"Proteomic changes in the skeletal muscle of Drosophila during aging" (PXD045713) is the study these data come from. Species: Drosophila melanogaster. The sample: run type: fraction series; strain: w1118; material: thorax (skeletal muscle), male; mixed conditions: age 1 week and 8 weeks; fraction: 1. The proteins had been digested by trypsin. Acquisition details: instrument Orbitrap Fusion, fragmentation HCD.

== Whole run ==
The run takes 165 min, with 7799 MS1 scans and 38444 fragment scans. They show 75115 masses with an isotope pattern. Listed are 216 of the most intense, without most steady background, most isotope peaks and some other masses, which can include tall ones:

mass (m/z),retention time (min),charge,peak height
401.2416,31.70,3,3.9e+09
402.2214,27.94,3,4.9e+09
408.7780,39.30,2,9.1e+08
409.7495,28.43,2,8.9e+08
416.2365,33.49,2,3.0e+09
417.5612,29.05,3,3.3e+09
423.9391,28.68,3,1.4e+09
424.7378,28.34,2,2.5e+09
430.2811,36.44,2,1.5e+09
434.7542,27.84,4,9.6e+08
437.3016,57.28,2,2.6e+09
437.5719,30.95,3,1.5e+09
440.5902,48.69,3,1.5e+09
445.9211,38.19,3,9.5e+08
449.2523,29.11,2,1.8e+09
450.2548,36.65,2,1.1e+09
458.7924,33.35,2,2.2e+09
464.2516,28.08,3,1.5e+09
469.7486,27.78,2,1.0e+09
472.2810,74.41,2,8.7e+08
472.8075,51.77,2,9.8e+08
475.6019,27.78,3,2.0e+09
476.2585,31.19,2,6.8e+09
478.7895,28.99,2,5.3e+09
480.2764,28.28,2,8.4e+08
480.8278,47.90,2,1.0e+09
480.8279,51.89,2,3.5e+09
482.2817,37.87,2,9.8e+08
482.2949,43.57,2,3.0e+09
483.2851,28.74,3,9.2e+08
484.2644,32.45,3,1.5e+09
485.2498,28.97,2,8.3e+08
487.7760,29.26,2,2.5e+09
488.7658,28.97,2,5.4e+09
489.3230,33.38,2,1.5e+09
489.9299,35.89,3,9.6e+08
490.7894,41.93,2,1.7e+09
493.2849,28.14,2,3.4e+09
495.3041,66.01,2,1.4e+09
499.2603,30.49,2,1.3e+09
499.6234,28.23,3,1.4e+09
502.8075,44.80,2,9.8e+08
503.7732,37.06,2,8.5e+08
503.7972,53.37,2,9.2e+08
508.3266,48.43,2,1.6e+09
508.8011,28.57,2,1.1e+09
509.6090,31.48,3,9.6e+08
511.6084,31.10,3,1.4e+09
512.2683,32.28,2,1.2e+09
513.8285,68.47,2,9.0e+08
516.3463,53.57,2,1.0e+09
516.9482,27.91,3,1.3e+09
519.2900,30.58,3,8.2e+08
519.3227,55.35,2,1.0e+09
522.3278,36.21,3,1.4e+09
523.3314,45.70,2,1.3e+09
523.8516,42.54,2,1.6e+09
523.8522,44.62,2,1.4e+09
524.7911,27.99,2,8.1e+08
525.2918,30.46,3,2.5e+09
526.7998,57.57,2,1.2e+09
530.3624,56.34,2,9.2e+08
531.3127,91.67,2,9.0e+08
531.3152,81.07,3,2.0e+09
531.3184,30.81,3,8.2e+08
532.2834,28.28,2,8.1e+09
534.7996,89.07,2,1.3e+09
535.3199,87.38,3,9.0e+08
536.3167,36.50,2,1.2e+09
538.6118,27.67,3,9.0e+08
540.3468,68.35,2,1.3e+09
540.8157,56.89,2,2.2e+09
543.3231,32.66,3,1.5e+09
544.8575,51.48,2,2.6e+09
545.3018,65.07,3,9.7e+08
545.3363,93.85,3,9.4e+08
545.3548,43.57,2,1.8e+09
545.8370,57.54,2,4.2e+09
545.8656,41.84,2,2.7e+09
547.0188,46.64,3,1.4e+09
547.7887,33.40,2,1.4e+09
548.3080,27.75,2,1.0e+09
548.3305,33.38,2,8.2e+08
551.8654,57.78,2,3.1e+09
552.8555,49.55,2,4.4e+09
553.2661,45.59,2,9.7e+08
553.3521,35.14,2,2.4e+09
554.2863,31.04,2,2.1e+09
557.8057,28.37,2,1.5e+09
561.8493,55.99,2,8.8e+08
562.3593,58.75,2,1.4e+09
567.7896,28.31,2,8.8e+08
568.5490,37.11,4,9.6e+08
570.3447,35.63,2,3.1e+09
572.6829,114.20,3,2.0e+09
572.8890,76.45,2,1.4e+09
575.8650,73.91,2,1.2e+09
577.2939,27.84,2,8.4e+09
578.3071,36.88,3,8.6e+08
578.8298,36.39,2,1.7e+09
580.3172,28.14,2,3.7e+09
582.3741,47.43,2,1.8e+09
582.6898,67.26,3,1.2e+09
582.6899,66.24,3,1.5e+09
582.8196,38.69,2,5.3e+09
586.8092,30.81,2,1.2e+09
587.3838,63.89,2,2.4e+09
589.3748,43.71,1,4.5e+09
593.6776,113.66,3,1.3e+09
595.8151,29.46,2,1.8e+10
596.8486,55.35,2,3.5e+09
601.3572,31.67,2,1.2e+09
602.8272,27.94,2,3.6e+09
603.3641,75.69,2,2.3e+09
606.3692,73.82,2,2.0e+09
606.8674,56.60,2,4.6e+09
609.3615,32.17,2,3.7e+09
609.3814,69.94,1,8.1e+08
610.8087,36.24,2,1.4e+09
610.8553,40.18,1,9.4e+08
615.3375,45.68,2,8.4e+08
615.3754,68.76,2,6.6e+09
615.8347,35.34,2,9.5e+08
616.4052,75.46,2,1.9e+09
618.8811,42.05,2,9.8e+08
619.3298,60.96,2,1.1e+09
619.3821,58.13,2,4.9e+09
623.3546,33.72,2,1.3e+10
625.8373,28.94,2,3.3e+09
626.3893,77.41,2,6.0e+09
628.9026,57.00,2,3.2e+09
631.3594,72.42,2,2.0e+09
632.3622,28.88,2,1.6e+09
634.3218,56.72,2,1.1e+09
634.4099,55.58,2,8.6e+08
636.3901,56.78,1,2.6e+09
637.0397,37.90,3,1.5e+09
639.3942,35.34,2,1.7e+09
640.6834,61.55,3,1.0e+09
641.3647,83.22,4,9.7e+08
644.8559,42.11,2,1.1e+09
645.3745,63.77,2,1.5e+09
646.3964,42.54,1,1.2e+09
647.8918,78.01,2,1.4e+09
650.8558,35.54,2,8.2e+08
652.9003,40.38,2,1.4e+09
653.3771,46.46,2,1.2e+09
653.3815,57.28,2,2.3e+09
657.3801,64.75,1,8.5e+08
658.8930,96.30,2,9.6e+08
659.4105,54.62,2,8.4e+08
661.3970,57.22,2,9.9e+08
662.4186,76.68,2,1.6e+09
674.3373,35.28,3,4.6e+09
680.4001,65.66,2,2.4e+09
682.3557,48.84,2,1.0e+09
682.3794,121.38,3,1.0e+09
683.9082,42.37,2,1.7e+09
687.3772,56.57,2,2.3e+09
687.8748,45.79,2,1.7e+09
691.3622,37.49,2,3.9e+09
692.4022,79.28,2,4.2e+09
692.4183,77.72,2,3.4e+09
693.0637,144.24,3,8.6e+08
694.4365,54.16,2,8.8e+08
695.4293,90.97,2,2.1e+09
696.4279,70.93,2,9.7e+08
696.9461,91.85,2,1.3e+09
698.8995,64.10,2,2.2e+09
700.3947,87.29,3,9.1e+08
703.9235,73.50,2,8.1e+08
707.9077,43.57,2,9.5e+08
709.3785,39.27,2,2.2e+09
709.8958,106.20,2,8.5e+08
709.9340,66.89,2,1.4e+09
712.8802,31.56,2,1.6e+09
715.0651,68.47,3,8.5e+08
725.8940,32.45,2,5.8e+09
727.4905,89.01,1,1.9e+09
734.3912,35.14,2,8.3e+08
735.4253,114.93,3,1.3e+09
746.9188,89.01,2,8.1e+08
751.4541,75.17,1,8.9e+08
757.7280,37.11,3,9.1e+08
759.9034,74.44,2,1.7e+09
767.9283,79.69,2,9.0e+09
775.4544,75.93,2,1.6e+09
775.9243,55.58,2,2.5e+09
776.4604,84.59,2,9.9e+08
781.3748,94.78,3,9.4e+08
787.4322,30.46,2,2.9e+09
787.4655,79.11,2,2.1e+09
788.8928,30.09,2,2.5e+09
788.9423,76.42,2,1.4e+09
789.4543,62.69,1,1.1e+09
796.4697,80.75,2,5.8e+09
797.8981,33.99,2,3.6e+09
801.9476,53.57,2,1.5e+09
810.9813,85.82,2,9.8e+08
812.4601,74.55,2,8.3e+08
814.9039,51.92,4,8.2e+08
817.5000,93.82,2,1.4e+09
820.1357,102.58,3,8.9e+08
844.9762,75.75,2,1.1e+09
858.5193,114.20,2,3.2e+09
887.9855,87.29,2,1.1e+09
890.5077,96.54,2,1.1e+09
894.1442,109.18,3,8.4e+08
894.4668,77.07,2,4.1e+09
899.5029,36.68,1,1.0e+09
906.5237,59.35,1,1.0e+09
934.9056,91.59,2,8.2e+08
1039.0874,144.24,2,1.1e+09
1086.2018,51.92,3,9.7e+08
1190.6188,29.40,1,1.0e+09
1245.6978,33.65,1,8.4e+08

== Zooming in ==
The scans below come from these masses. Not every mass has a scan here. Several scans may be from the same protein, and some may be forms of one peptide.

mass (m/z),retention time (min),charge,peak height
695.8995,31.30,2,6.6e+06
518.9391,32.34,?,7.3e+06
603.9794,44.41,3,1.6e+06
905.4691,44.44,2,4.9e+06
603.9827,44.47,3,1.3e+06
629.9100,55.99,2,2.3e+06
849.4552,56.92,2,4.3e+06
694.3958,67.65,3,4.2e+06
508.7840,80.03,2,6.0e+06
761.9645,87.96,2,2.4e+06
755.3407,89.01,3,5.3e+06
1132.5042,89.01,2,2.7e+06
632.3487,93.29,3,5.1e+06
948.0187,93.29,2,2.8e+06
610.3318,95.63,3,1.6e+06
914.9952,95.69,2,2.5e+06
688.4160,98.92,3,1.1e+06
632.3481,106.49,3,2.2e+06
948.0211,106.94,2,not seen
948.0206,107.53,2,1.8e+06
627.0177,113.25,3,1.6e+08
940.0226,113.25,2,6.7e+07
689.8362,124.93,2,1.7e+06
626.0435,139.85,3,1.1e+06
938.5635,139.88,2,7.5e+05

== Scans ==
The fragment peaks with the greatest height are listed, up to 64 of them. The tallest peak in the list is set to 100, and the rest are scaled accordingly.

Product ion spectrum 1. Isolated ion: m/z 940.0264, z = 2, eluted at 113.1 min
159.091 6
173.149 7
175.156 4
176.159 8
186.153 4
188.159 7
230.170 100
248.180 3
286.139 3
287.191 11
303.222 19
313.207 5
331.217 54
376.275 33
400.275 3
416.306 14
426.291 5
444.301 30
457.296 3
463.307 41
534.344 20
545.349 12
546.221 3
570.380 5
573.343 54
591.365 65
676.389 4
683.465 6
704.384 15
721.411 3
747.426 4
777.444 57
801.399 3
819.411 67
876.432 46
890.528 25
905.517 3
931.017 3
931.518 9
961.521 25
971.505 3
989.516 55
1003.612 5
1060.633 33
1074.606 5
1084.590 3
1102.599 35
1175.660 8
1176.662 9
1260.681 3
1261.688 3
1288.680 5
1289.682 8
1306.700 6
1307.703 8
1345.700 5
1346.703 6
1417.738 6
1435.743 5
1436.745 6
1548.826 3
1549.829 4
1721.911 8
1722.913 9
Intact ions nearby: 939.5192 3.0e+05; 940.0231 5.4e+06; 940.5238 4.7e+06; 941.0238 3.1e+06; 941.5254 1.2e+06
Proposed peptides: {"[+229.1629]-TIEMDGLLWGASK[+229.1629]": "99%"}
Ion assignments: [(376.275, "y1 +K[+229.1629]"), (463.307, "y2 +S"), (534.344, "y3 +A"), (591.365, "y4 +G"), (777.444, "y5 +W"), (890.528, "y6 +L"), (1003.612, "y7 +L"), (1060.633, "y8 +G"), (1175.660, "y9 +D"), (1306.700, "y10 +M"), (1435.743, "y11 +E"), (1548.826, "y12 +I"), (331.217, "b1 +[+229.1629]-T"), (444.301, "b2 +I"), (573.343, "b3 +E"), (704.384, "b4 +M"), (819.411, "b5 +D"), (876.432, "b6 +G"), (989.516, "b7 +L"), (1102.599, "b8 +L"), (1288.680, "b9 +W"), (1345.700, "b10 +G"), (1289.682, "y10-NH3"), (1417.738, "y11-H2O"), (426.291, "b2-H2O"), (801.399, "b5-H2O"), (971.505, "b7-H2O"), (1084.590, "b8-H2O"), (303.222, "a1"), (416.306, "a2"), (545.349, "a3"), (676.389, "a4"), (961.521, "a7"), (1074.606, "a8"), (1260.681, "a9"), (931.017, "prec-H2O 2+"), (286.139, "internal DGL"), (159.091, "immonium W"), (230.170, "intact tag"), (1176.662, "y9 13C"), (1261.688, "a9 13C"), (1307.703, "y10 13C"), (1346.703, "b10 13C"), (1436.745, "y11 13C"), (1549.829, "y12 13C")]

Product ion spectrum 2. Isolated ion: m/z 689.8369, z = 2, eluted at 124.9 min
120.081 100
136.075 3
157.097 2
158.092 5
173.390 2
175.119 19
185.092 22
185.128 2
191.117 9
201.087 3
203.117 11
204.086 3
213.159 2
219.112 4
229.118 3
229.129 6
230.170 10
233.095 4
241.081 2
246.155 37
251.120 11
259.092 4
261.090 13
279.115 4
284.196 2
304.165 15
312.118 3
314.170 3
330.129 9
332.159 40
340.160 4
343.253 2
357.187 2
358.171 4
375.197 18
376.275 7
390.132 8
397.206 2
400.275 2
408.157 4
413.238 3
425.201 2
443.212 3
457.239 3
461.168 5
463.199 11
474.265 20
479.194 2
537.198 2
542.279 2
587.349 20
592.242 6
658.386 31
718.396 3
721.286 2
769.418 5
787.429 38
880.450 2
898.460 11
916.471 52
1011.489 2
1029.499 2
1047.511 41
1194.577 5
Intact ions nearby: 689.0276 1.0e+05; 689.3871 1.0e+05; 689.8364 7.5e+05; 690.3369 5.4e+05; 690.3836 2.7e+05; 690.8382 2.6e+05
Proposed peptides: {"[+42.0106]-AAFMEEALVEAR": "99%"}
Ion assignments: [(175.119, "y1 +R"), (246.155, "y2 +A"), (375.197, "y3 +E"), (474.265, "y4 +V"), (587.349, "y5 +L"), (658.386, "y6 +A"), (787.429, "y7 +E"), (916.471, "y8 +E"), (1047.511, "y9 +M"), (1194.577, "y10 +F"), (185.092, "b2 +[+42.0106]-AA"), (332.159, "b3 +F"), (463.199, "b4 +M"), (592.242, "b5 +E"), (721.286, "b6 +E"), (158.092, "y1-NH3"), (229.129, "y2-NH3"), (357.187, "y3-H2O"), (358.171, "y3-NH3"), (457.239, "y4-NH3"), (769.418, "y7-H2O"), (898.460, "y8-H2O"), (1029.499, "y9-H2O"), (157.097, "a2"), (304.165, "a3"), (185.128, "internal AL"), (191.117, "internal AF-CO"), (201.087, "internal EA"), (213.159, "internal LV"), (219.112, "internal AF"), (229.118, "internal VE"), (233.095, "internal ME-CO"), (241.081, "internal EE-H2O"), (251.120, "internal FM-CO"), (259.092, "internal EE"), (261.090, "internal ME"), (279.115, "internal FM"), (284.196, "internal ALV"), (312.118, "internal EEA-H2O"), (314.170, "internal EAL"), (330.129, "internal EEA"), (390.132, "internal MEE"), (408.157, "internal FME"), (413.238, "internal EALV"), (443.212, "internal EEAL"), (461.168, "internal MEEA"), (479.194, "internal AFME"), (537.198, "internal FMEE"), (120.081, "immonium F")]

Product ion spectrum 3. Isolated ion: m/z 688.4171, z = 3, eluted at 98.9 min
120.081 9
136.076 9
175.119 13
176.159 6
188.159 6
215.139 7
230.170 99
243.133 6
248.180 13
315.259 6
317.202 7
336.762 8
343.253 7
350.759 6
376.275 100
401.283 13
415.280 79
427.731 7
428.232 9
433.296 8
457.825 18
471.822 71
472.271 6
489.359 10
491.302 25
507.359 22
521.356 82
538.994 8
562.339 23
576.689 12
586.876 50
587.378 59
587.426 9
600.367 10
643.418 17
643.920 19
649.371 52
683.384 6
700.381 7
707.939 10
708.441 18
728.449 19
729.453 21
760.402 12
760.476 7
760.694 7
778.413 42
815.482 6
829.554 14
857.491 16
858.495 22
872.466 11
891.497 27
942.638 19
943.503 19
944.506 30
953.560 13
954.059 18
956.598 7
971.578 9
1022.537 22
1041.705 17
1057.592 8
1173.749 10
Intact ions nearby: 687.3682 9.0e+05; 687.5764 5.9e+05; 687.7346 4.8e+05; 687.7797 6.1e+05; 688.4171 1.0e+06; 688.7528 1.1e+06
Proposed peptides: {"[+229.1629]-K[+229.1629]IELVMLESADK[+229.1629]": "99%"}
Ion assignments: [(376.275, "y1 +K[+229.1629]"), (491.302, "y2 +D"), (562.339, "y3 +A"), (649.371, "y4 +S"), (778.413, "y5 +E"), (891.497, "y6 +L"), (1022.537, "y7 +M"), (587.426, "b1 +[+229.1629]-K[+229.1629]"), (350.759, "b2 2+ +I"), (829.554, "b3 +E"), (415.280, "b3 2+"), (942.638, "b4 +L"), (471.822, "b4 2+"), (1041.705, "b5 +V"), (521.356, "b5 2+"), (586.876, "b6 2+ +M"), (643.418, "b7 2+ +L"), (707.939, "b8 2+ +E"), (760.402, "y5-H2O"), (215.139, "internal IE-CO"), (243.133, "internal IE"), (230.170, "intact tag"), (587.378, "b6 2+ 13C"), (643.920, "b7 2+ 13C")]

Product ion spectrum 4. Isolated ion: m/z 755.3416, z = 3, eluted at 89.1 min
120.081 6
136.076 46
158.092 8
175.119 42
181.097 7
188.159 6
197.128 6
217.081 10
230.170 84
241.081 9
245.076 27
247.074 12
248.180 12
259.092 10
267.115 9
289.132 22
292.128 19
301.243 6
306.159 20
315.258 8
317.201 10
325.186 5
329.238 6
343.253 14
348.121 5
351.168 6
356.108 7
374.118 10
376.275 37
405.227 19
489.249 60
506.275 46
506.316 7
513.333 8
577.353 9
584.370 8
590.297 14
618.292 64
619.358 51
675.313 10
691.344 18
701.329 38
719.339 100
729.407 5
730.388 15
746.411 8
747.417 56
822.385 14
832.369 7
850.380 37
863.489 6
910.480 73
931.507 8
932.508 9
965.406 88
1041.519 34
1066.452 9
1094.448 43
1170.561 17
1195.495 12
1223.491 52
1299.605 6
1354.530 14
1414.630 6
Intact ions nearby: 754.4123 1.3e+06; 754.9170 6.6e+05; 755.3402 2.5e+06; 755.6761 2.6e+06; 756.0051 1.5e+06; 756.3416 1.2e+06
Proposed peptides: {"[+229.1629]-SGDETMDEEMYQLTVMR": "99%"}
Ion assignments: [(175.119, "y1 +R"), (306.159, "y2 +M"), (405.227, "y3 +V"), (506.275, "y4 +T"), (619.358, "y5 +L"), (747.417, "y6 +Q"), (910.480, "y7 +Y"), (1041.519, "y8 +M"), (1170.561, "y9 +E"), (1299.605, "y10 +E"), (1414.630, "y11 +D"), (317.201, "b1 +[+229.1629]-S"), (489.249, "b3 +GD"), (618.292, "b4 +E"), (719.339, "b5 +T"), (850.380, "b6 +M"), (965.406, "b7 +D"), (1094.448, "b8 +E"), (1223.491, "b9 +E"), (1354.530, "b10 +M"), (158.092, "y1-NH3"), (289.132, "y2-NH3"), (729.407, "y6-H2O"), (730.388, "y6-NH3"), (701.329, "b5-H2O"), (832.369, "b6-H2O"), (590.297, "a4"), (691.344, "a5"), (822.385, "a6"), (1066.452, "a8"), (1195.495, "a9"), (217.081, "internal DE-CO"), (241.081, "internal EE-H2O"), (245.076, "internal DE"), (247.074, "internal MD"), (259.092, "internal EE"), (292.128, "internal YQ"), (348.121, "internal TMD"), (356.108, "internal DEE-H2O"), (374.118, "internal DEE"), (136.076, "immonium Y"), (230.170, "intact tag")]

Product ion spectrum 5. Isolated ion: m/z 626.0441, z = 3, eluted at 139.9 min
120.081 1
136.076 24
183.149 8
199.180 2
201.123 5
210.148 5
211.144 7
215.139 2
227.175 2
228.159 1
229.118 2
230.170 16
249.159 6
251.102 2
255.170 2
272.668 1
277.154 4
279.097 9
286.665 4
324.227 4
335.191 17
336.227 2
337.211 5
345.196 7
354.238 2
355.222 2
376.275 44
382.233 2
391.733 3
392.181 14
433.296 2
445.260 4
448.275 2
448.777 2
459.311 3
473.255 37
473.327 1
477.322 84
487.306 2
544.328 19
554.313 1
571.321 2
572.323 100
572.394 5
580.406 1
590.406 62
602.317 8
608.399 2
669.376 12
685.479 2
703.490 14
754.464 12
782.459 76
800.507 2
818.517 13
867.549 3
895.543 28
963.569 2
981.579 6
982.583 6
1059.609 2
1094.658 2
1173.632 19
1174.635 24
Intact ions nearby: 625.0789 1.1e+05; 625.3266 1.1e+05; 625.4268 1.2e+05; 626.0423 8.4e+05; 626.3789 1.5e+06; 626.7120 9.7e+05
Proposed peptides: {"[+229.1629]-DQVPILYDILTK[+229.1629]": "99%"}
Ion assignments: [(376.275, "y1 +K[+229.1629]"), (477.322, "y2 +T"), (590.406, "y3 +L"), (703.490, "y4 +I"), (818.517, "y5 +D"), (981.579, "y6 +Y"), (1094.658, "y7 +L"), (345.196, "b1 +[+229.1629]-D"), (473.255, "b2 +Q"), (572.323, "b3 +V"), (669.376, "b4 +P"), (782.459, "b5 +I"), (895.543, "b6 +L"), (1173.632, "b8 +YD"), (459.311, "y2-H2O"), (572.394, "y3-H2O"), (685.479, "y4-H2O"), (800.507, "y5-H2O"), (963.569, "y6-H2O"), (554.313, "b3-H2O"), (445.260, "a2"), (544.328, "a3"), (754.464, "a5"), (867.549, "a6"), (183.149, "internal PI-CO"), (199.180, "internal IL-CO"), (201.123, "internal DI-CO"), (211.144, "internal PI"), (215.139, "internal LT"), (227.175, "internal IL"), (229.118, "internal DI"), (249.159, "internal LY-CO"), (251.102, "internal YD-CO"), (277.154, "internal LY"), (279.097, "internal YD"), (324.227, "internal PIL"), (392.181, "internal LYD"), (602.317, "internal PILYD"), (136.076, "immonium Y"), (230.170, "intact tag"), (982.583, "y6 13C"), (1174.635, "b8 13C")]

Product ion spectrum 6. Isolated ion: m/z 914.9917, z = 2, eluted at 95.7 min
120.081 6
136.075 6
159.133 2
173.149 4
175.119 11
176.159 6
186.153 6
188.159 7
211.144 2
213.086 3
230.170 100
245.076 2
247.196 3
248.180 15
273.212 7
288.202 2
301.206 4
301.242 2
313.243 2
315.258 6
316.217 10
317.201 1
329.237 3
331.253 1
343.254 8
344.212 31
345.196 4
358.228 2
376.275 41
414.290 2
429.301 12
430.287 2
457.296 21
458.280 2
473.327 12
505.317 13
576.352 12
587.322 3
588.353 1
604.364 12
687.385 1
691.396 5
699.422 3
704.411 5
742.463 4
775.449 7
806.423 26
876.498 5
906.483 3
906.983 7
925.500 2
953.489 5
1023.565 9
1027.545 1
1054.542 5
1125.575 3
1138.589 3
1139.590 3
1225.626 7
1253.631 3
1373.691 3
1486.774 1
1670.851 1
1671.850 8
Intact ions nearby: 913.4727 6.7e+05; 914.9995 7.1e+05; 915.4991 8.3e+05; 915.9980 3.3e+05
Proposed peptides: {"[+229.1629]-NLFSDFTAQAEK[+229.1629]": "99%"}
Ion assignments: [(376.275, "y1 +K[+229.1629]"), (505.317, "y2 +E"), (576.352, "y3 +A"), (704.411, "y4 +Q"), (775.449, "y5 +A"), (876.498, "y6 +T"), (1023.565, "y7 +F"), (1138.589, "y8 +D"), (1225.626, "y9 +S"), (344.212, "b1 +[+229.1629]-N"), (457.296, "b2 +L"), (604.364, "b3 +F"), (691.396, "b4 +S"), (806.423, "b5 +D"), (953.489, "b6 +F"), (1054.542, "b7 +T"), (1125.575, "b8 +A"), (1253.631, "b9 +Q"), (687.385, "y4-NH3"), (316.217, "a1"), (429.301, "a2"), (925.500, "a6"), (906.483, "prec-NH3 2+"), (120.081, "immonium F"), (230.170, "intact tag"), (906.983, "prec-NH3 2+ 13C"), (1139.590, "y8 13C")]

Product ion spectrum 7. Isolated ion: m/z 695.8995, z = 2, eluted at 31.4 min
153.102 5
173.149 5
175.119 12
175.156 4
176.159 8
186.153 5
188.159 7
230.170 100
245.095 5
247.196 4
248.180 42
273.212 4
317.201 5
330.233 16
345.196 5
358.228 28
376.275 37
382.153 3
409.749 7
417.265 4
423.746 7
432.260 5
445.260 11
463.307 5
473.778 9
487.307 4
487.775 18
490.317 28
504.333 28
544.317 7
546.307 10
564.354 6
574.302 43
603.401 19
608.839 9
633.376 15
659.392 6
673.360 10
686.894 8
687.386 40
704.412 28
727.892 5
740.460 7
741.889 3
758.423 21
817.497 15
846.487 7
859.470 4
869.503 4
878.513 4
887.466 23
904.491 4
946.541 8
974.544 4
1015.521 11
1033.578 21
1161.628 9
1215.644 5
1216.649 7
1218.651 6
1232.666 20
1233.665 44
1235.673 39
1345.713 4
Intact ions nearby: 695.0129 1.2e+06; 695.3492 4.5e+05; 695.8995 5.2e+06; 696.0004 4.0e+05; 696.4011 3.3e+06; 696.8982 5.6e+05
Proposed peptides: {"[+229.1629]-QSEIAEQK[+229.1629]": "99%"}
Ion assignments: [(376.275, "y1 +K[+229.1629]"), (504.333, "y2 +Q"), (633.376, "y3 +E"), (704.412, "y4 +A"), (817.497, "y5 +I"), (946.541, "y6 +E"), (473.778, "y6 2+"), (1033.578, "y7 +S"), (358.228, "b1 +[+229.1629]-Q"), (445.260, "b2 +S"), (574.302, "b3 +E"), (687.386, "b4 +I"), (758.423, "b5 +A"), (887.466, "b6 +E"), (1015.521, "b7 +Q"), (487.307, "y2-NH3"), (330.233, "a1"), (417.265, "a2"), (546.307, "a3"), (659.392, "a4"), (859.470, "a6"), (686.894, "prec-H2O 2+"), (230.170, "intact tag")]

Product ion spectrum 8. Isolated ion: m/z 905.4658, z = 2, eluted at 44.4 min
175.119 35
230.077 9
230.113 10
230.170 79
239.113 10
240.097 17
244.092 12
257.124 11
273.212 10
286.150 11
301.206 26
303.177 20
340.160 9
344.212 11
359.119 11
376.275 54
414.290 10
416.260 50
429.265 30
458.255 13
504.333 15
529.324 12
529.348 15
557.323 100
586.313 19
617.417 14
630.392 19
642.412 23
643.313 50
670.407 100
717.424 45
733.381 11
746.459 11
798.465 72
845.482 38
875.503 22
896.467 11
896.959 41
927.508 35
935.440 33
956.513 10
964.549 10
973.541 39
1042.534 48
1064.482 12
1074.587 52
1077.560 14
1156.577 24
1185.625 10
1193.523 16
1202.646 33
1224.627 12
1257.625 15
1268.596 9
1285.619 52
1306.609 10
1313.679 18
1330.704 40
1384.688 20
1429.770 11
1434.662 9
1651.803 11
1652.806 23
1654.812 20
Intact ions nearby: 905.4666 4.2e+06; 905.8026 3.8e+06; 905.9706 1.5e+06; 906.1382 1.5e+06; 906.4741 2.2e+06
Proposed peptides: {"[+229.1629]-NNQFSDEELQK[+229.1629]": "90%"}
Ion assignments: [(376.275, "y1 +K[+229.1629]"), (504.333, "y2 +Q"), (617.417, "y3 +L"), (746.459, "y4 +E"), (875.503, "y5 +E"), (1077.560, "y7 +SD"), (1224.627, "y8 +F"), (344.212, "b1 +[+229.1629]-N"), (458.255, "b2 +N"), (586.313, "b3 +Q"), (733.381, "b4 +F"), (935.440, "b6 +SD"), (1064.482, "b7 +E"), (1193.523, "b8 +E"), (1306.609, "b9 +L"), (1434.662, "b10 +Q"), (896.467, "prec-H2O 2+"), (896.959, "prec-NH3 2+"), (230.170, "intact tag")]

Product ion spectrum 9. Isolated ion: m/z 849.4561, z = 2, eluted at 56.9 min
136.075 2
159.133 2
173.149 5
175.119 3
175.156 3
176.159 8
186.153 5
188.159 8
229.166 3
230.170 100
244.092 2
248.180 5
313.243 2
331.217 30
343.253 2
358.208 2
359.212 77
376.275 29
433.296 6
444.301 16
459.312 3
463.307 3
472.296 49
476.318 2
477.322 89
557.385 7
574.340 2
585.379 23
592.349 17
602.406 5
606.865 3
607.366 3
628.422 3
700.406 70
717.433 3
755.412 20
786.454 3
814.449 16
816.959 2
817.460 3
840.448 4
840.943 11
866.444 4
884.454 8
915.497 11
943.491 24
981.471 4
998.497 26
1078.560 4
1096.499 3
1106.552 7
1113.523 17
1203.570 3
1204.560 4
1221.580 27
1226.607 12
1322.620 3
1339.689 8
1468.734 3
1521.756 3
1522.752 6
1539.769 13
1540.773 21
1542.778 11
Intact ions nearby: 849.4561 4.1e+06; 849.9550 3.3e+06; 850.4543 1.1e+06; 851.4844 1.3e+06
Proposed peptides: {"[+229.1629]-ELLDNEYDTK[+229.1629]": "99%"}
Ion assignments: [(376.275, "y1 +K[+229.1629]"), (477.322, "y2 +T"), (592.349, "y3 +D"), (755.412, "y4 +Y"), (884.454, "y5 +E"), (998.497, "y6 +N"), (1113.523, "y7 +D"), (1226.607, "y8 +L"), (1339.689, "y9 +L"), (359.212, "b1 +[+229.1629]-E"), (472.296, "b2 +L"), (585.379, "b3 +L"), (700.406, "b4 +D"), (814.449, "b5 +N"), (943.491, "b6 +E"), (1106.552, "b7 +Y"), (1221.580, "b8 +D"), (1322.620, "b9 +T"), (459.312, "y2-H2O"), (574.340, "y3-H2O"), (866.444, "y5-H2O"), (981.471, "y6-NH3"), (1096.499, "y7-NH3"), (1203.570, "b8-H2O"), (1204.560, "b8-NH3"), (331.217, "a1"), (444.301, "a2"), (557.385, "a3"), (786.454, "a5"), (915.497, "a6"), (1078.560, "a7"), (840.448, "prec-H2O 2+"), (840.943, "prec-NH3 2+"), (244.092, "internal NE"), (136.075, "immonium Y"), (230.170, "intact tag")]

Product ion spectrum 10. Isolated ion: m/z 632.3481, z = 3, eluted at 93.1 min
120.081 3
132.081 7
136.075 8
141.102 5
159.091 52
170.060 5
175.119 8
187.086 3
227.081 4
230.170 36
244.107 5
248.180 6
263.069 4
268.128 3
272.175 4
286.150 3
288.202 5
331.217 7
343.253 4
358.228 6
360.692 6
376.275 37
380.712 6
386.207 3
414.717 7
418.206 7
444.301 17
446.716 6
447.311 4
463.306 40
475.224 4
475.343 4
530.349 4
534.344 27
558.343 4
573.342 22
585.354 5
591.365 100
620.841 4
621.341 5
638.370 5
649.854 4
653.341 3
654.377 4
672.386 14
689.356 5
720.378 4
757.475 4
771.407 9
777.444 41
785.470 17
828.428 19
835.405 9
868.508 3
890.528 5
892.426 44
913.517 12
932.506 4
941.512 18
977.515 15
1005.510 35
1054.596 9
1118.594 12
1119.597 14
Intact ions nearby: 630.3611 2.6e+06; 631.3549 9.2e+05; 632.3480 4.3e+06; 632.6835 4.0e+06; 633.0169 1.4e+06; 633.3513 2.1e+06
Compared with scan 1, the neutral mass is about 15.98 Da heavier. Recurring here: that scan's b2, b3, y1, y2, y3, y4, y5 and y6. Moved by the same mass: scan 1's b4 to 720.378, b5 to 835.405, b6 to 892.426, b7 to 1005.510, b8 to 1118.594.
Proposed peptides: {"[+229.1629]-TIEM[+15.9949]DGLLWGASK[+229.1629]": "99%"}
Ion assignments: [(376.275, "y1 +K[+229.1629]"), (463.306, "y2 +S"), (534.344, "y3 +A"), (591.365, "y4 +G"), (777.444, "y5 +W"), (890.528, "y6 +L"), (331.217, "b1 +[+229.1629]-T"), (444.301, "b2 +I"), (573.342, "b3 +E"), (720.378, "b4 +M[+15.9949]"), (835.405, "b5 +D"), (892.426, "b6 +G"), (1005.510, "b7 +L"), (1118.594, "b8 +L"), (380.712, "y5-NH3 2+"), (653.341, "y10-NH3 2+"), (771.407, "b5-CH4SO"), (828.428, "b6-CH4SO"), (941.512, "b7-CH4SO"), (1054.596, "b8-CH4SO"), (977.515, "a7"), (244.107, "internal WG"), (263.069, "internal M[+15.9949]D"), (159.091, "immonium W"), (230.170, "intact tag"), (1119.597, "b8 13C")]

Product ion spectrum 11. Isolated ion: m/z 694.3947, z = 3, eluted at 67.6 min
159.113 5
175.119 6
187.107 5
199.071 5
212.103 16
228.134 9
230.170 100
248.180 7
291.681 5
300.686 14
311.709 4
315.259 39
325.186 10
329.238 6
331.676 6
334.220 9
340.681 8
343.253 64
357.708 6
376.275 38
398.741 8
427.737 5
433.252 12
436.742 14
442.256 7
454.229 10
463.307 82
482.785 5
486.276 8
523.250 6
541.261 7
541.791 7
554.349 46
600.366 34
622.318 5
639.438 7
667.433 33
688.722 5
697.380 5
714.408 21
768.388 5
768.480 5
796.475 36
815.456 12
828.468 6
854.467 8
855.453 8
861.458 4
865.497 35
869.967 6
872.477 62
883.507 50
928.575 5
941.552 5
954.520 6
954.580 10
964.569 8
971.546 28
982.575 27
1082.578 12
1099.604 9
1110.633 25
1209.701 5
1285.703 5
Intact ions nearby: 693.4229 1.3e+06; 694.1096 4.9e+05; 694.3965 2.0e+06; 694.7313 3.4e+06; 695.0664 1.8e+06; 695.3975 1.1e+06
Proposed peptides: {"[+229.1629]-IPNLESVQVGTNHSK[+229.1629]": "99%"}
Ion assignments: [(376.275, "y1 +K[+229.1629]"), (463.307, "y2 +S"), (600.366, "y3 +H"), (300.686, "y3 2+"), (714.408, "y4 +N"), (357.708, "y4 2+"), (815.456, "y5 +T"), (872.477, "y6 +G"), (436.742, "y6 2+"), (971.546, "y7 +V"), (486.276, "y7 2+"), (1099.604, "y8 +Q"), (1285.703, "y10 +SV"), (869.967, "y14 2+"), (343.253, "b1 +[+229.1629]-I"), (554.349, "b3 +PN"), (667.433, "b4 +L"), (796.475, "b5 +E"), (883.507, "b6 +S"), (982.575, "b7 +V"), (1110.633, "b8 +Q"), (1209.701, "b9 +V"), (291.681, "y3-H2O 2+"), (697.380, "y4-NH3"), (854.467, "y6-H2O"), (855.453, "y6-NH3"), (427.737, "y6-H2O 2+"), (954.520, "y7-NH3"), (1082.578, "y8-NH3"), (541.791, "y8-NH3 2+"), (861.458, "y14-NH3 2+"), (865.497, "b6-H2O"), (964.569, "b7-H2O"), (315.259, "a1"), (639.438, "a4"), (768.480, "a5"), (954.580, "a7"), (688.722, "prec-NH3 3+"), (159.113, "internal SV-CO"), (187.107, "internal SV"), (212.103, "internal PN"), (228.134, "internal NL"), (325.186, "internal PNL"), (454.229, "internal PNLE"), (541.261, "internal PNLES"), (230.170, "intact tag")]

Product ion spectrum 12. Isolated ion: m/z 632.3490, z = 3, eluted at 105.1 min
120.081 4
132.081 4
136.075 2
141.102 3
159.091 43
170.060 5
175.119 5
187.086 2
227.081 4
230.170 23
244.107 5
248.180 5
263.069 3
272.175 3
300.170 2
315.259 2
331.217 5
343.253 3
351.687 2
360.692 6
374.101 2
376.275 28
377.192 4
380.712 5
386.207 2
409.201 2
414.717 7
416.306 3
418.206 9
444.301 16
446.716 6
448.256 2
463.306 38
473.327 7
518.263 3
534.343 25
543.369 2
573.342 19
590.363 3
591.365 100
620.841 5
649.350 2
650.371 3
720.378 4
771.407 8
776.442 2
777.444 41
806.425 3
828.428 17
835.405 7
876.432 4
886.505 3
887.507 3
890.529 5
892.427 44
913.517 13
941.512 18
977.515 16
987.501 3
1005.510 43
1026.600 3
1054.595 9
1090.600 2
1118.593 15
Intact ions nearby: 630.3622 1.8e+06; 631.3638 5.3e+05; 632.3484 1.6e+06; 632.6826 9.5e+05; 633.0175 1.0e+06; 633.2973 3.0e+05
Same precursor as scan 10, but 12 min later. Recurring here: that scan's b7, b8, y1, y2, y3, y4, y5 and y6.
Proposed peptides: {"[+229.1629]-TIEM[+15.9949]DGLLWGASK[+229.1629]": "99%"}
Ion assignments: [(376.275, "y1 +K[+229.1629]"), (463.306, "y2 +S"), (534.343, "y3 +A"), (591.365, "y4 +G"), (777.444, "y5 +W"), (890.529, "y6 +L"), (331.217, "b1 +[+229.1629]-T"), (444.301, "b2 +I"), (573.342, "b3 +E"), (720.378, "b4 +M[+15.9949]"), (835.405, "b5 +D"), (892.427, "b6 +G"), (1005.510, "b7 +L"), (1118.593, "b8 +L"), (380.712, "y5-NH3 2+"), (771.407, "b5-CH4SO"), (828.428, "b6-CH4SO"), (941.512, "b7-CH4SO"), (987.501, "b7-H2O"), (1054.595, "b8-CH4SO"), (416.306, "a2"), (977.515, "a7"), (1090.600, "a8"), (244.107, "internal WG"), (263.069, "internal M[+15.9949]D"), (272.175, "internal LW-CO"), (300.170, "internal LW"), (159.091, "immonium W"), (230.170, "intact tag")]

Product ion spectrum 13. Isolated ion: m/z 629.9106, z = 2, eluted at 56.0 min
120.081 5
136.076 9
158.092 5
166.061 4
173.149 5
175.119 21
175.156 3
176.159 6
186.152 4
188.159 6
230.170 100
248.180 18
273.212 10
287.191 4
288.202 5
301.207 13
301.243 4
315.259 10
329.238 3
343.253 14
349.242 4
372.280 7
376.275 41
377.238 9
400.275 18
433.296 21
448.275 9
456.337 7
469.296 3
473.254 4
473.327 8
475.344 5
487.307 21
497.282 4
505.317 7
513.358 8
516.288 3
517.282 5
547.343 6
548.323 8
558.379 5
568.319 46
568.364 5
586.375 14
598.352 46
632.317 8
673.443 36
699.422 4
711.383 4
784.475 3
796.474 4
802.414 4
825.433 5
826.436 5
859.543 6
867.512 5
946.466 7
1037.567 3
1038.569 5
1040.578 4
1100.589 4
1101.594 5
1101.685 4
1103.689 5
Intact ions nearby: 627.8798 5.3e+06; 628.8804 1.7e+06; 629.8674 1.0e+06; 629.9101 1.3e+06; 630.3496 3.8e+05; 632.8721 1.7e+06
Proposed peptides: {"[+229.1629]-AVSVPTVK[+229.1629]": "90%"}
Ion assignments: [(376.275, "y1 +K[+229.1629]"), (475.344, "y2 +V"), (673.443, "y4 +PT"), (859.543, "y6 +SV"), (301.207, "b1 +[+229.1629]-A"), (400.275, "b2 +V"), (487.307, "b3 +S"), (586.375, "b4 +V"), (784.475, "b6 +PT"), (558.379, "y3-H2O"), (469.296, "b3-H2O"), (568.364, "b4-H2O"), (273.212, "a1"), (372.280, "a2"), (230.170, "intact tag")]

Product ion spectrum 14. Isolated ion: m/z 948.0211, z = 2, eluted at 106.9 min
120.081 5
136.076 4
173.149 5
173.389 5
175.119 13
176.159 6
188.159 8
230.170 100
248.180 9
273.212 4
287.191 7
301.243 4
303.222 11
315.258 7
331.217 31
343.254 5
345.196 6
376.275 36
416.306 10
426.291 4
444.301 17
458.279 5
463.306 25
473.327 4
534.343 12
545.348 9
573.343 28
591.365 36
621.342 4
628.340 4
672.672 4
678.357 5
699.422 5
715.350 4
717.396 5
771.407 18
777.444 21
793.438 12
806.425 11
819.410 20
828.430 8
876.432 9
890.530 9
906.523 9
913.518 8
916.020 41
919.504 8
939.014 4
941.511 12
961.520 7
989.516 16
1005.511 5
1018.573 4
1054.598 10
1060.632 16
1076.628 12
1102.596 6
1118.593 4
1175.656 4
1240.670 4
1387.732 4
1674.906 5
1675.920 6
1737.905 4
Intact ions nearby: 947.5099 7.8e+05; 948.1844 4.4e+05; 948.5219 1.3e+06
Same neutral mass as scan 12, at another charge, but 2 min later. A modification may sit on another residue here, which would move the fragments between the two sites. The peaks in common include that scan's b1, b2, b3, y1, y2, y3 and y4.
Proposed peptides: {"[+229.1629]-TIEMDGLLW[+15.9949]GASK[+229.1629]": "60%", "[+229.1629]-TIEM[+15.9949]DGLLWGASK[+229.1629]": "35%"}
Ion assignments (top candidate): [(376.275, "y1 +K[+229.1629]"), (463.306, "y2 +S"), (534.343, "y3 +A"), (591.365, "y4 +G"), (793.438, "y5 +W[+15.9949]"), (906.523, "y6 +L"), (1076.628, "y8 +GL"), (331.217, "b1 +[+229.1629]-T"), (444.301, "b2 +I"), (573.343, "b3 +E"), (819.410, "b5 +MD"), (876.432, "b6 +G"), (989.516, "b7 +L"), (1102.596, "b8 +L"), (426.291, "b2-H2O"), (303.222, "a1"), (416.306, "a2"), (545.348, "a3"), (961.520, "a7"), (939.014, "prec-H2O 2+"), (230.170, "intact tag")]

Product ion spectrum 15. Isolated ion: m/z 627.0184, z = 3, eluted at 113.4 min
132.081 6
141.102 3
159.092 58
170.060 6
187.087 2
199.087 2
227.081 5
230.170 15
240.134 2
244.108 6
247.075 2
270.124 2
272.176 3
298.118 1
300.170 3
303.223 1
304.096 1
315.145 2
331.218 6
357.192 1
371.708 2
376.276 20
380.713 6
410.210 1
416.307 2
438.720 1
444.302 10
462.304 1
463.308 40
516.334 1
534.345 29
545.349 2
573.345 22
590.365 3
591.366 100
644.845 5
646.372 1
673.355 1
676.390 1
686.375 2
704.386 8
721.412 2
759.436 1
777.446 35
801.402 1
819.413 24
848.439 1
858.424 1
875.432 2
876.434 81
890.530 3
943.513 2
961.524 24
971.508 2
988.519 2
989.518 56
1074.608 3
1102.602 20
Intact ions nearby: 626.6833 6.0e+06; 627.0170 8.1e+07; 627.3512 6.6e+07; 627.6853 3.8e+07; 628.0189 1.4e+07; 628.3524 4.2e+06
Same neutral mass as scan 1, in a different charge state and at about the same time. Recurring here: scan 1's b7, b8, y1, y2, y3, y4, y5 and y6.
Proposed peptides: {"[+229.1629]-TIEMDGLLWGASK[+229.1629]": "99%"}
Ion assignments: [(376.276, "y1 +K[+229.1629]"), (463.308, "y2 +S"), (534.345, "y3 +A"), (591.366, "y4 +G"), (777.446, "y5 +W"), (890.530, "y6 +L"), (331.218, "b1 +[+229.1629]-T"), (444.302, "b2 +I"), (573.345, "b3 +E"), (704.386, "b4 +M"), (819.413, "b5 +D"), (876.434, "b6 +G"), (989.518, "b7 +L"), (1102.602, "b8 +L"), (516.334, "y3-H2O"), (759.436, "y5-H2O"), (380.713, "y5-NH3 2+"), (644.845, "y10-H2O 2+"), (686.375, "b4-H2O"), (801.402, "b5-H2O"), (858.424, "b6-H2O"), (971.508, "b7-H2O"), (303.223, "a1"), (416.307, "a2"), (545.349, "a3"), (676.390, "a4"), (848.439, "a6"), (961.524, "a7"), (1074.608, "a8"), (244.108, "internal WG"), (247.075, "internal MD"), (272.176, "internal LW-CO"), (300.170, "internal LW"), (304.096, "internal MDG"), (315.145, "internal WGA"), (357.192, "internal LWG"), (159.092, "immonium W"), (230.170, "intact tag")]

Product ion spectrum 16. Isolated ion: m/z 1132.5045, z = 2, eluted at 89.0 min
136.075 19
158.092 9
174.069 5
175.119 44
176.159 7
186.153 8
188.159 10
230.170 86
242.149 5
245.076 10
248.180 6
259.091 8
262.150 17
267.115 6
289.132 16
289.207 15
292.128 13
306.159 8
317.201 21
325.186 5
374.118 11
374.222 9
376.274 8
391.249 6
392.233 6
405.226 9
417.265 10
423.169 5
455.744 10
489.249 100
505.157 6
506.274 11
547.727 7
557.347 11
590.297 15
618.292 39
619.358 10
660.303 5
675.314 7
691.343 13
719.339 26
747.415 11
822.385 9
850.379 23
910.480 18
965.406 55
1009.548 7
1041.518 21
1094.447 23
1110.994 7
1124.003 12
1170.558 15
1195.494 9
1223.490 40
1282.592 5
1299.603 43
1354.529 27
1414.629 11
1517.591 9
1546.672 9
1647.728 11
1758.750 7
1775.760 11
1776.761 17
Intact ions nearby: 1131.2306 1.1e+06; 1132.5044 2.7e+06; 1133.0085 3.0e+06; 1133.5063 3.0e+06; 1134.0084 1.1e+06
The same neutral mass as scan 4, at another charge and at about the same time. The peaks in common include scan 4's y4, y5, y6, y7, y8, y9, y10 and y11.
Proposed peptides: {"[+229.1629]-SGDETMDEEMYQLTVMR": "99%"}
Ion assignments: [(175.119, "y1 +R"), (306.159, "y2 +M"), (405.226, "y3 +V"), (506.274, "y4 +T"), (619.358, "y5 +L"), (747.415, "y6 +Q"), (910.480, "y7 +Y"), (1041.518, "y8 +M"), (1170.558, "y9 +E"), (1299.603, "y10 +E"), (1414.629, "y11 +D"), (1775.760, "y14 +ETM"), (317.201, "b1 +[+229.1629]-S"), (374.222, "b2 +G"), (489.249, "b3 +D"), (618.292, "b4 +E"), (719.339, "b5 +T"), (850.379, "b6 +M"), (965.406, "b7 +D"), (1094.447, "b8 +E"), (1223.490, "b9 +E"), (1354.529, "b10 +M"), (1517.591, "b11 +Y"), (158.092, "y1-NH3"), (289.132, "y2-NH3"), (289.207, "a1"), (590.297, "a4"), (691.343, "a5"), (822.385, "a6"), (1195.494, "a9"), (242.149, "internal QL"), (245.076, "internal DE"), (259.091, "internal EE"), (292.128, "internal YQ"), (374.118, "internal DEE"), (423.169, "internal MYQ"), (505.157, "internal MDEE"), (136.075, "immonium Y"), (230.170, "intact tag"), (1776.761, "y14 13C")]

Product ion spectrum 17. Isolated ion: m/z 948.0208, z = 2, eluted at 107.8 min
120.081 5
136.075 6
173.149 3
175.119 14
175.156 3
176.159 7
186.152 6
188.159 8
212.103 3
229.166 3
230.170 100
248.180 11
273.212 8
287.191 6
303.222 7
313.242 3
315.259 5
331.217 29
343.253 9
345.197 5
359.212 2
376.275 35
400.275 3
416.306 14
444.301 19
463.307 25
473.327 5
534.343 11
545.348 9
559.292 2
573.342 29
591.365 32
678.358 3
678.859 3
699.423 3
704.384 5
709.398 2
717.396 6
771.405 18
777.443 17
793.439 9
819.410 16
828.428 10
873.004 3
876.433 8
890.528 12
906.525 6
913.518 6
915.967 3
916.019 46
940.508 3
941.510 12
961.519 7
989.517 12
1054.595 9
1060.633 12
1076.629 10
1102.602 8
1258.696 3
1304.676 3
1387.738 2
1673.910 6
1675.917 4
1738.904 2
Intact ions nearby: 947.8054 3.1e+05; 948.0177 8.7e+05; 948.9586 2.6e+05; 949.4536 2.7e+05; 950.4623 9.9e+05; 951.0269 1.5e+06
The same neutral mass as scan 12, in a different charge state, but 3 min later. A modification may sit on another residue here, which would move the fragments between the two sites. The peaks in common include scan 12's b1, b2, b3, y1, y2, y3 and y4.
Proposed peptides: {"[+229.1629]-TIEMDGLLW[+15.9949]GASK[+229.1629]": "99%"}
Ion assignments: [(376.275, "y1 +K[+229.1629]"), (463.307, "y2 +S"), (534.343, "y3 +A"), (591.365, "y4 +G"), (793.439, "y5 +W[+15.9949]"), (906.525, "y6 +L"), (1076.629, "y8 +GL"), (331.217, "b1 +[+229.1629]-T"), (444.301, "b2 +I"), (573.342, "b3 +E"), (704.384, "b4 +M"), (819.410, "b5 +D"), (876.433, "b6 +G"), (989.517, "b7 +L"), (1102.602, "b8 +L"), (1304.676, "b9 +W[+15.9949]"), (303.222, "a1"), (416.306, "a2"), (545.348, "a3"), (961.519, "a7"), (230.170, "intact tag")]

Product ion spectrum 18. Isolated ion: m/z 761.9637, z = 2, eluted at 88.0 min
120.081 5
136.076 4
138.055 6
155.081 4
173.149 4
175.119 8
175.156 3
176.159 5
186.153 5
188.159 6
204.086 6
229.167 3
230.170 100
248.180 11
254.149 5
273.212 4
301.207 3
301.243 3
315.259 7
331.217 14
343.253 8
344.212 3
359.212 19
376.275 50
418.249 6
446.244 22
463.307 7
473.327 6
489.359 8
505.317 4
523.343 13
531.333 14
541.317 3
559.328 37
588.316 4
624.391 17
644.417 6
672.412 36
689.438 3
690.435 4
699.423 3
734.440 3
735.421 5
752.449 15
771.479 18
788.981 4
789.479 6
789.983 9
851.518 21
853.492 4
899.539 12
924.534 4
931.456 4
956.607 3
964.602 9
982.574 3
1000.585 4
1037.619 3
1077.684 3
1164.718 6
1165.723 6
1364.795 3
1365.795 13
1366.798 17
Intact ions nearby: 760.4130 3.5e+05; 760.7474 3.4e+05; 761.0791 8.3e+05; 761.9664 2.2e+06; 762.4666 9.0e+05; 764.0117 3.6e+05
Proposed peptides: {"[+229.1629]-ESLIVQTFK[+229.1629]": "99%"}
Ion assignments: [(376.275, "y1 +K[+229.1629]"), (523.343, "y2 +F"), (624.391, "y3 +T"), (752.449, "y4 +Q"), (851.518, "y5 +V"), (964.602, "y6 +I"), (1077.684, "y7 +L"), (1164.718, "y8 +S"), (359.212, "b1 +[+229.1629]-E"), (446.244, "b2 +S"), (559.328, "b3 +L"), (672.412, "b4 +I"), (771.479, "b5 +V"), (899.539, "b6 +Q"), (1000.585, "b7 +T"), (734.440, "y4-H2O"), (735.421, "y4-NH3"), (541.317, "b3-H2O"), (982.574, "b7-H2O"), (331.217, "a1"), (418.249, "a2"), (531.333, "a3"), (644.417, "a4"), (120.081, "immonium F"), (230.170, "intact tag"), (1165.723, "y8 13C")]

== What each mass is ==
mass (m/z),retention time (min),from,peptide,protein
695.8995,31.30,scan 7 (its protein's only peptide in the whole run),[+229.1629]-QSEIAEQK[+229.1629],FAM21 (rests on one peptide)
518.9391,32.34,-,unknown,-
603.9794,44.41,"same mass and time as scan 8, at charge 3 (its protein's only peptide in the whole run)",[+229.1629]-NNQFSDEELQK[+229.1629],sigmar (rests on one peptide)
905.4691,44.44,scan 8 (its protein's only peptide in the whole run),[+229.1629]-NNQFSDEELQK[+229.1629],sigmar (rests on one peptide)
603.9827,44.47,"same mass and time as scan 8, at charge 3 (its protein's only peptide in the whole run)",[+229.1629]-NNQFSDEELQK[+229.1629],sigmar (rests on one peptide)
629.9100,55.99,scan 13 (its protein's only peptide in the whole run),[+229.1629]-AVSVPTVK[+229.1629],dbr (rests on one peptide)
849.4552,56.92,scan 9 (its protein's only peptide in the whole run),[+229.1629]-ELLDNEYDTK[+229.1629],Ncc69 (rests on one peptide)
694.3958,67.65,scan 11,[+229.1629]-IPNLESVQVGTNHSK[+229.1629],hyd
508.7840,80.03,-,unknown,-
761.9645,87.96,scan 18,[+229.1629]-ESLIVQTFK[+229.1629],hyd
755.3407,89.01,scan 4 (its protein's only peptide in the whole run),[+229.1629]-SGDETMDEEMYQLTVMR,eIF3h (rests on one peptide)
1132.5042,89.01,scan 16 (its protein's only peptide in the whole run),[+229.1629]-SGDETMDEEMYQLTVMR,eIF3h (rests on one peptide)
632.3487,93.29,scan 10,[+229.1629]-TIEM[+15.9949]DGLLWGASK[+229.1629],eEF1beta
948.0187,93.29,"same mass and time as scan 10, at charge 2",[+229.1629]-TIEM[+15.9949]DGLLWGASK[+229.1629],eEF1beta
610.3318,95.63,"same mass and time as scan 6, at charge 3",[+229.1629]-NLFSDFTAQAEK[+229.1629],fry
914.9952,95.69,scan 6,[+229.1629]-NLFSDFTAQAEK[+229.1629],fry
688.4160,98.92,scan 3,[+229.1629]-K[+229.1629]IELVMLESADK[+229.1629],fry
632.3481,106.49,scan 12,[+229.1629]-TIEM[+15.9949]DGLLWGASK[+229.1629],eEF1beta
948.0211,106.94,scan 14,[+229.1629]-TIEMDGLLW[+15.9949]GASK[+229.1629] (site uncertain),eEF1beta
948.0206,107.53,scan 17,[+229.1629]-TIEMDGLLW[+15.9949]GASK[+229.1629],eEF1beta
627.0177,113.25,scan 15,[+229.1629]-TIEMDGLLWGASK[+229.1629],eEF1beta
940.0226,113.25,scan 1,[+229.1629]-TIEMDGLLWGASK[+229.1629],eEF1beta
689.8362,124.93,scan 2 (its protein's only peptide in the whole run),[+42.0106]-AAFMEEALVEAR,RE41712p (Q9VEM0) (rests on one peptide)
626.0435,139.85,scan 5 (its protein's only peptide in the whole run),[+229.1629]-DQVPILYDILTK[+229.1629],l(1)G0020 (rests on one peptide)
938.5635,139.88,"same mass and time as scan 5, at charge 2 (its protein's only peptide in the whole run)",[+229.1629]-DQVPILYDILTK[+229.1629],l(1)G0020 (rests on one peptide)

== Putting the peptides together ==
- Scans 3 and 6: 2 peptides of Protein furry (fry, Q9VT28). These scans cover residues 287-310 of its 3479 residues.
- Scans 11 and 18: 2 peptides of E3 ubiquitin-protein ligase hyd (hyd, P51592). These scans cover residues 2352-2360 and 2414-2428 of its 2885 residues.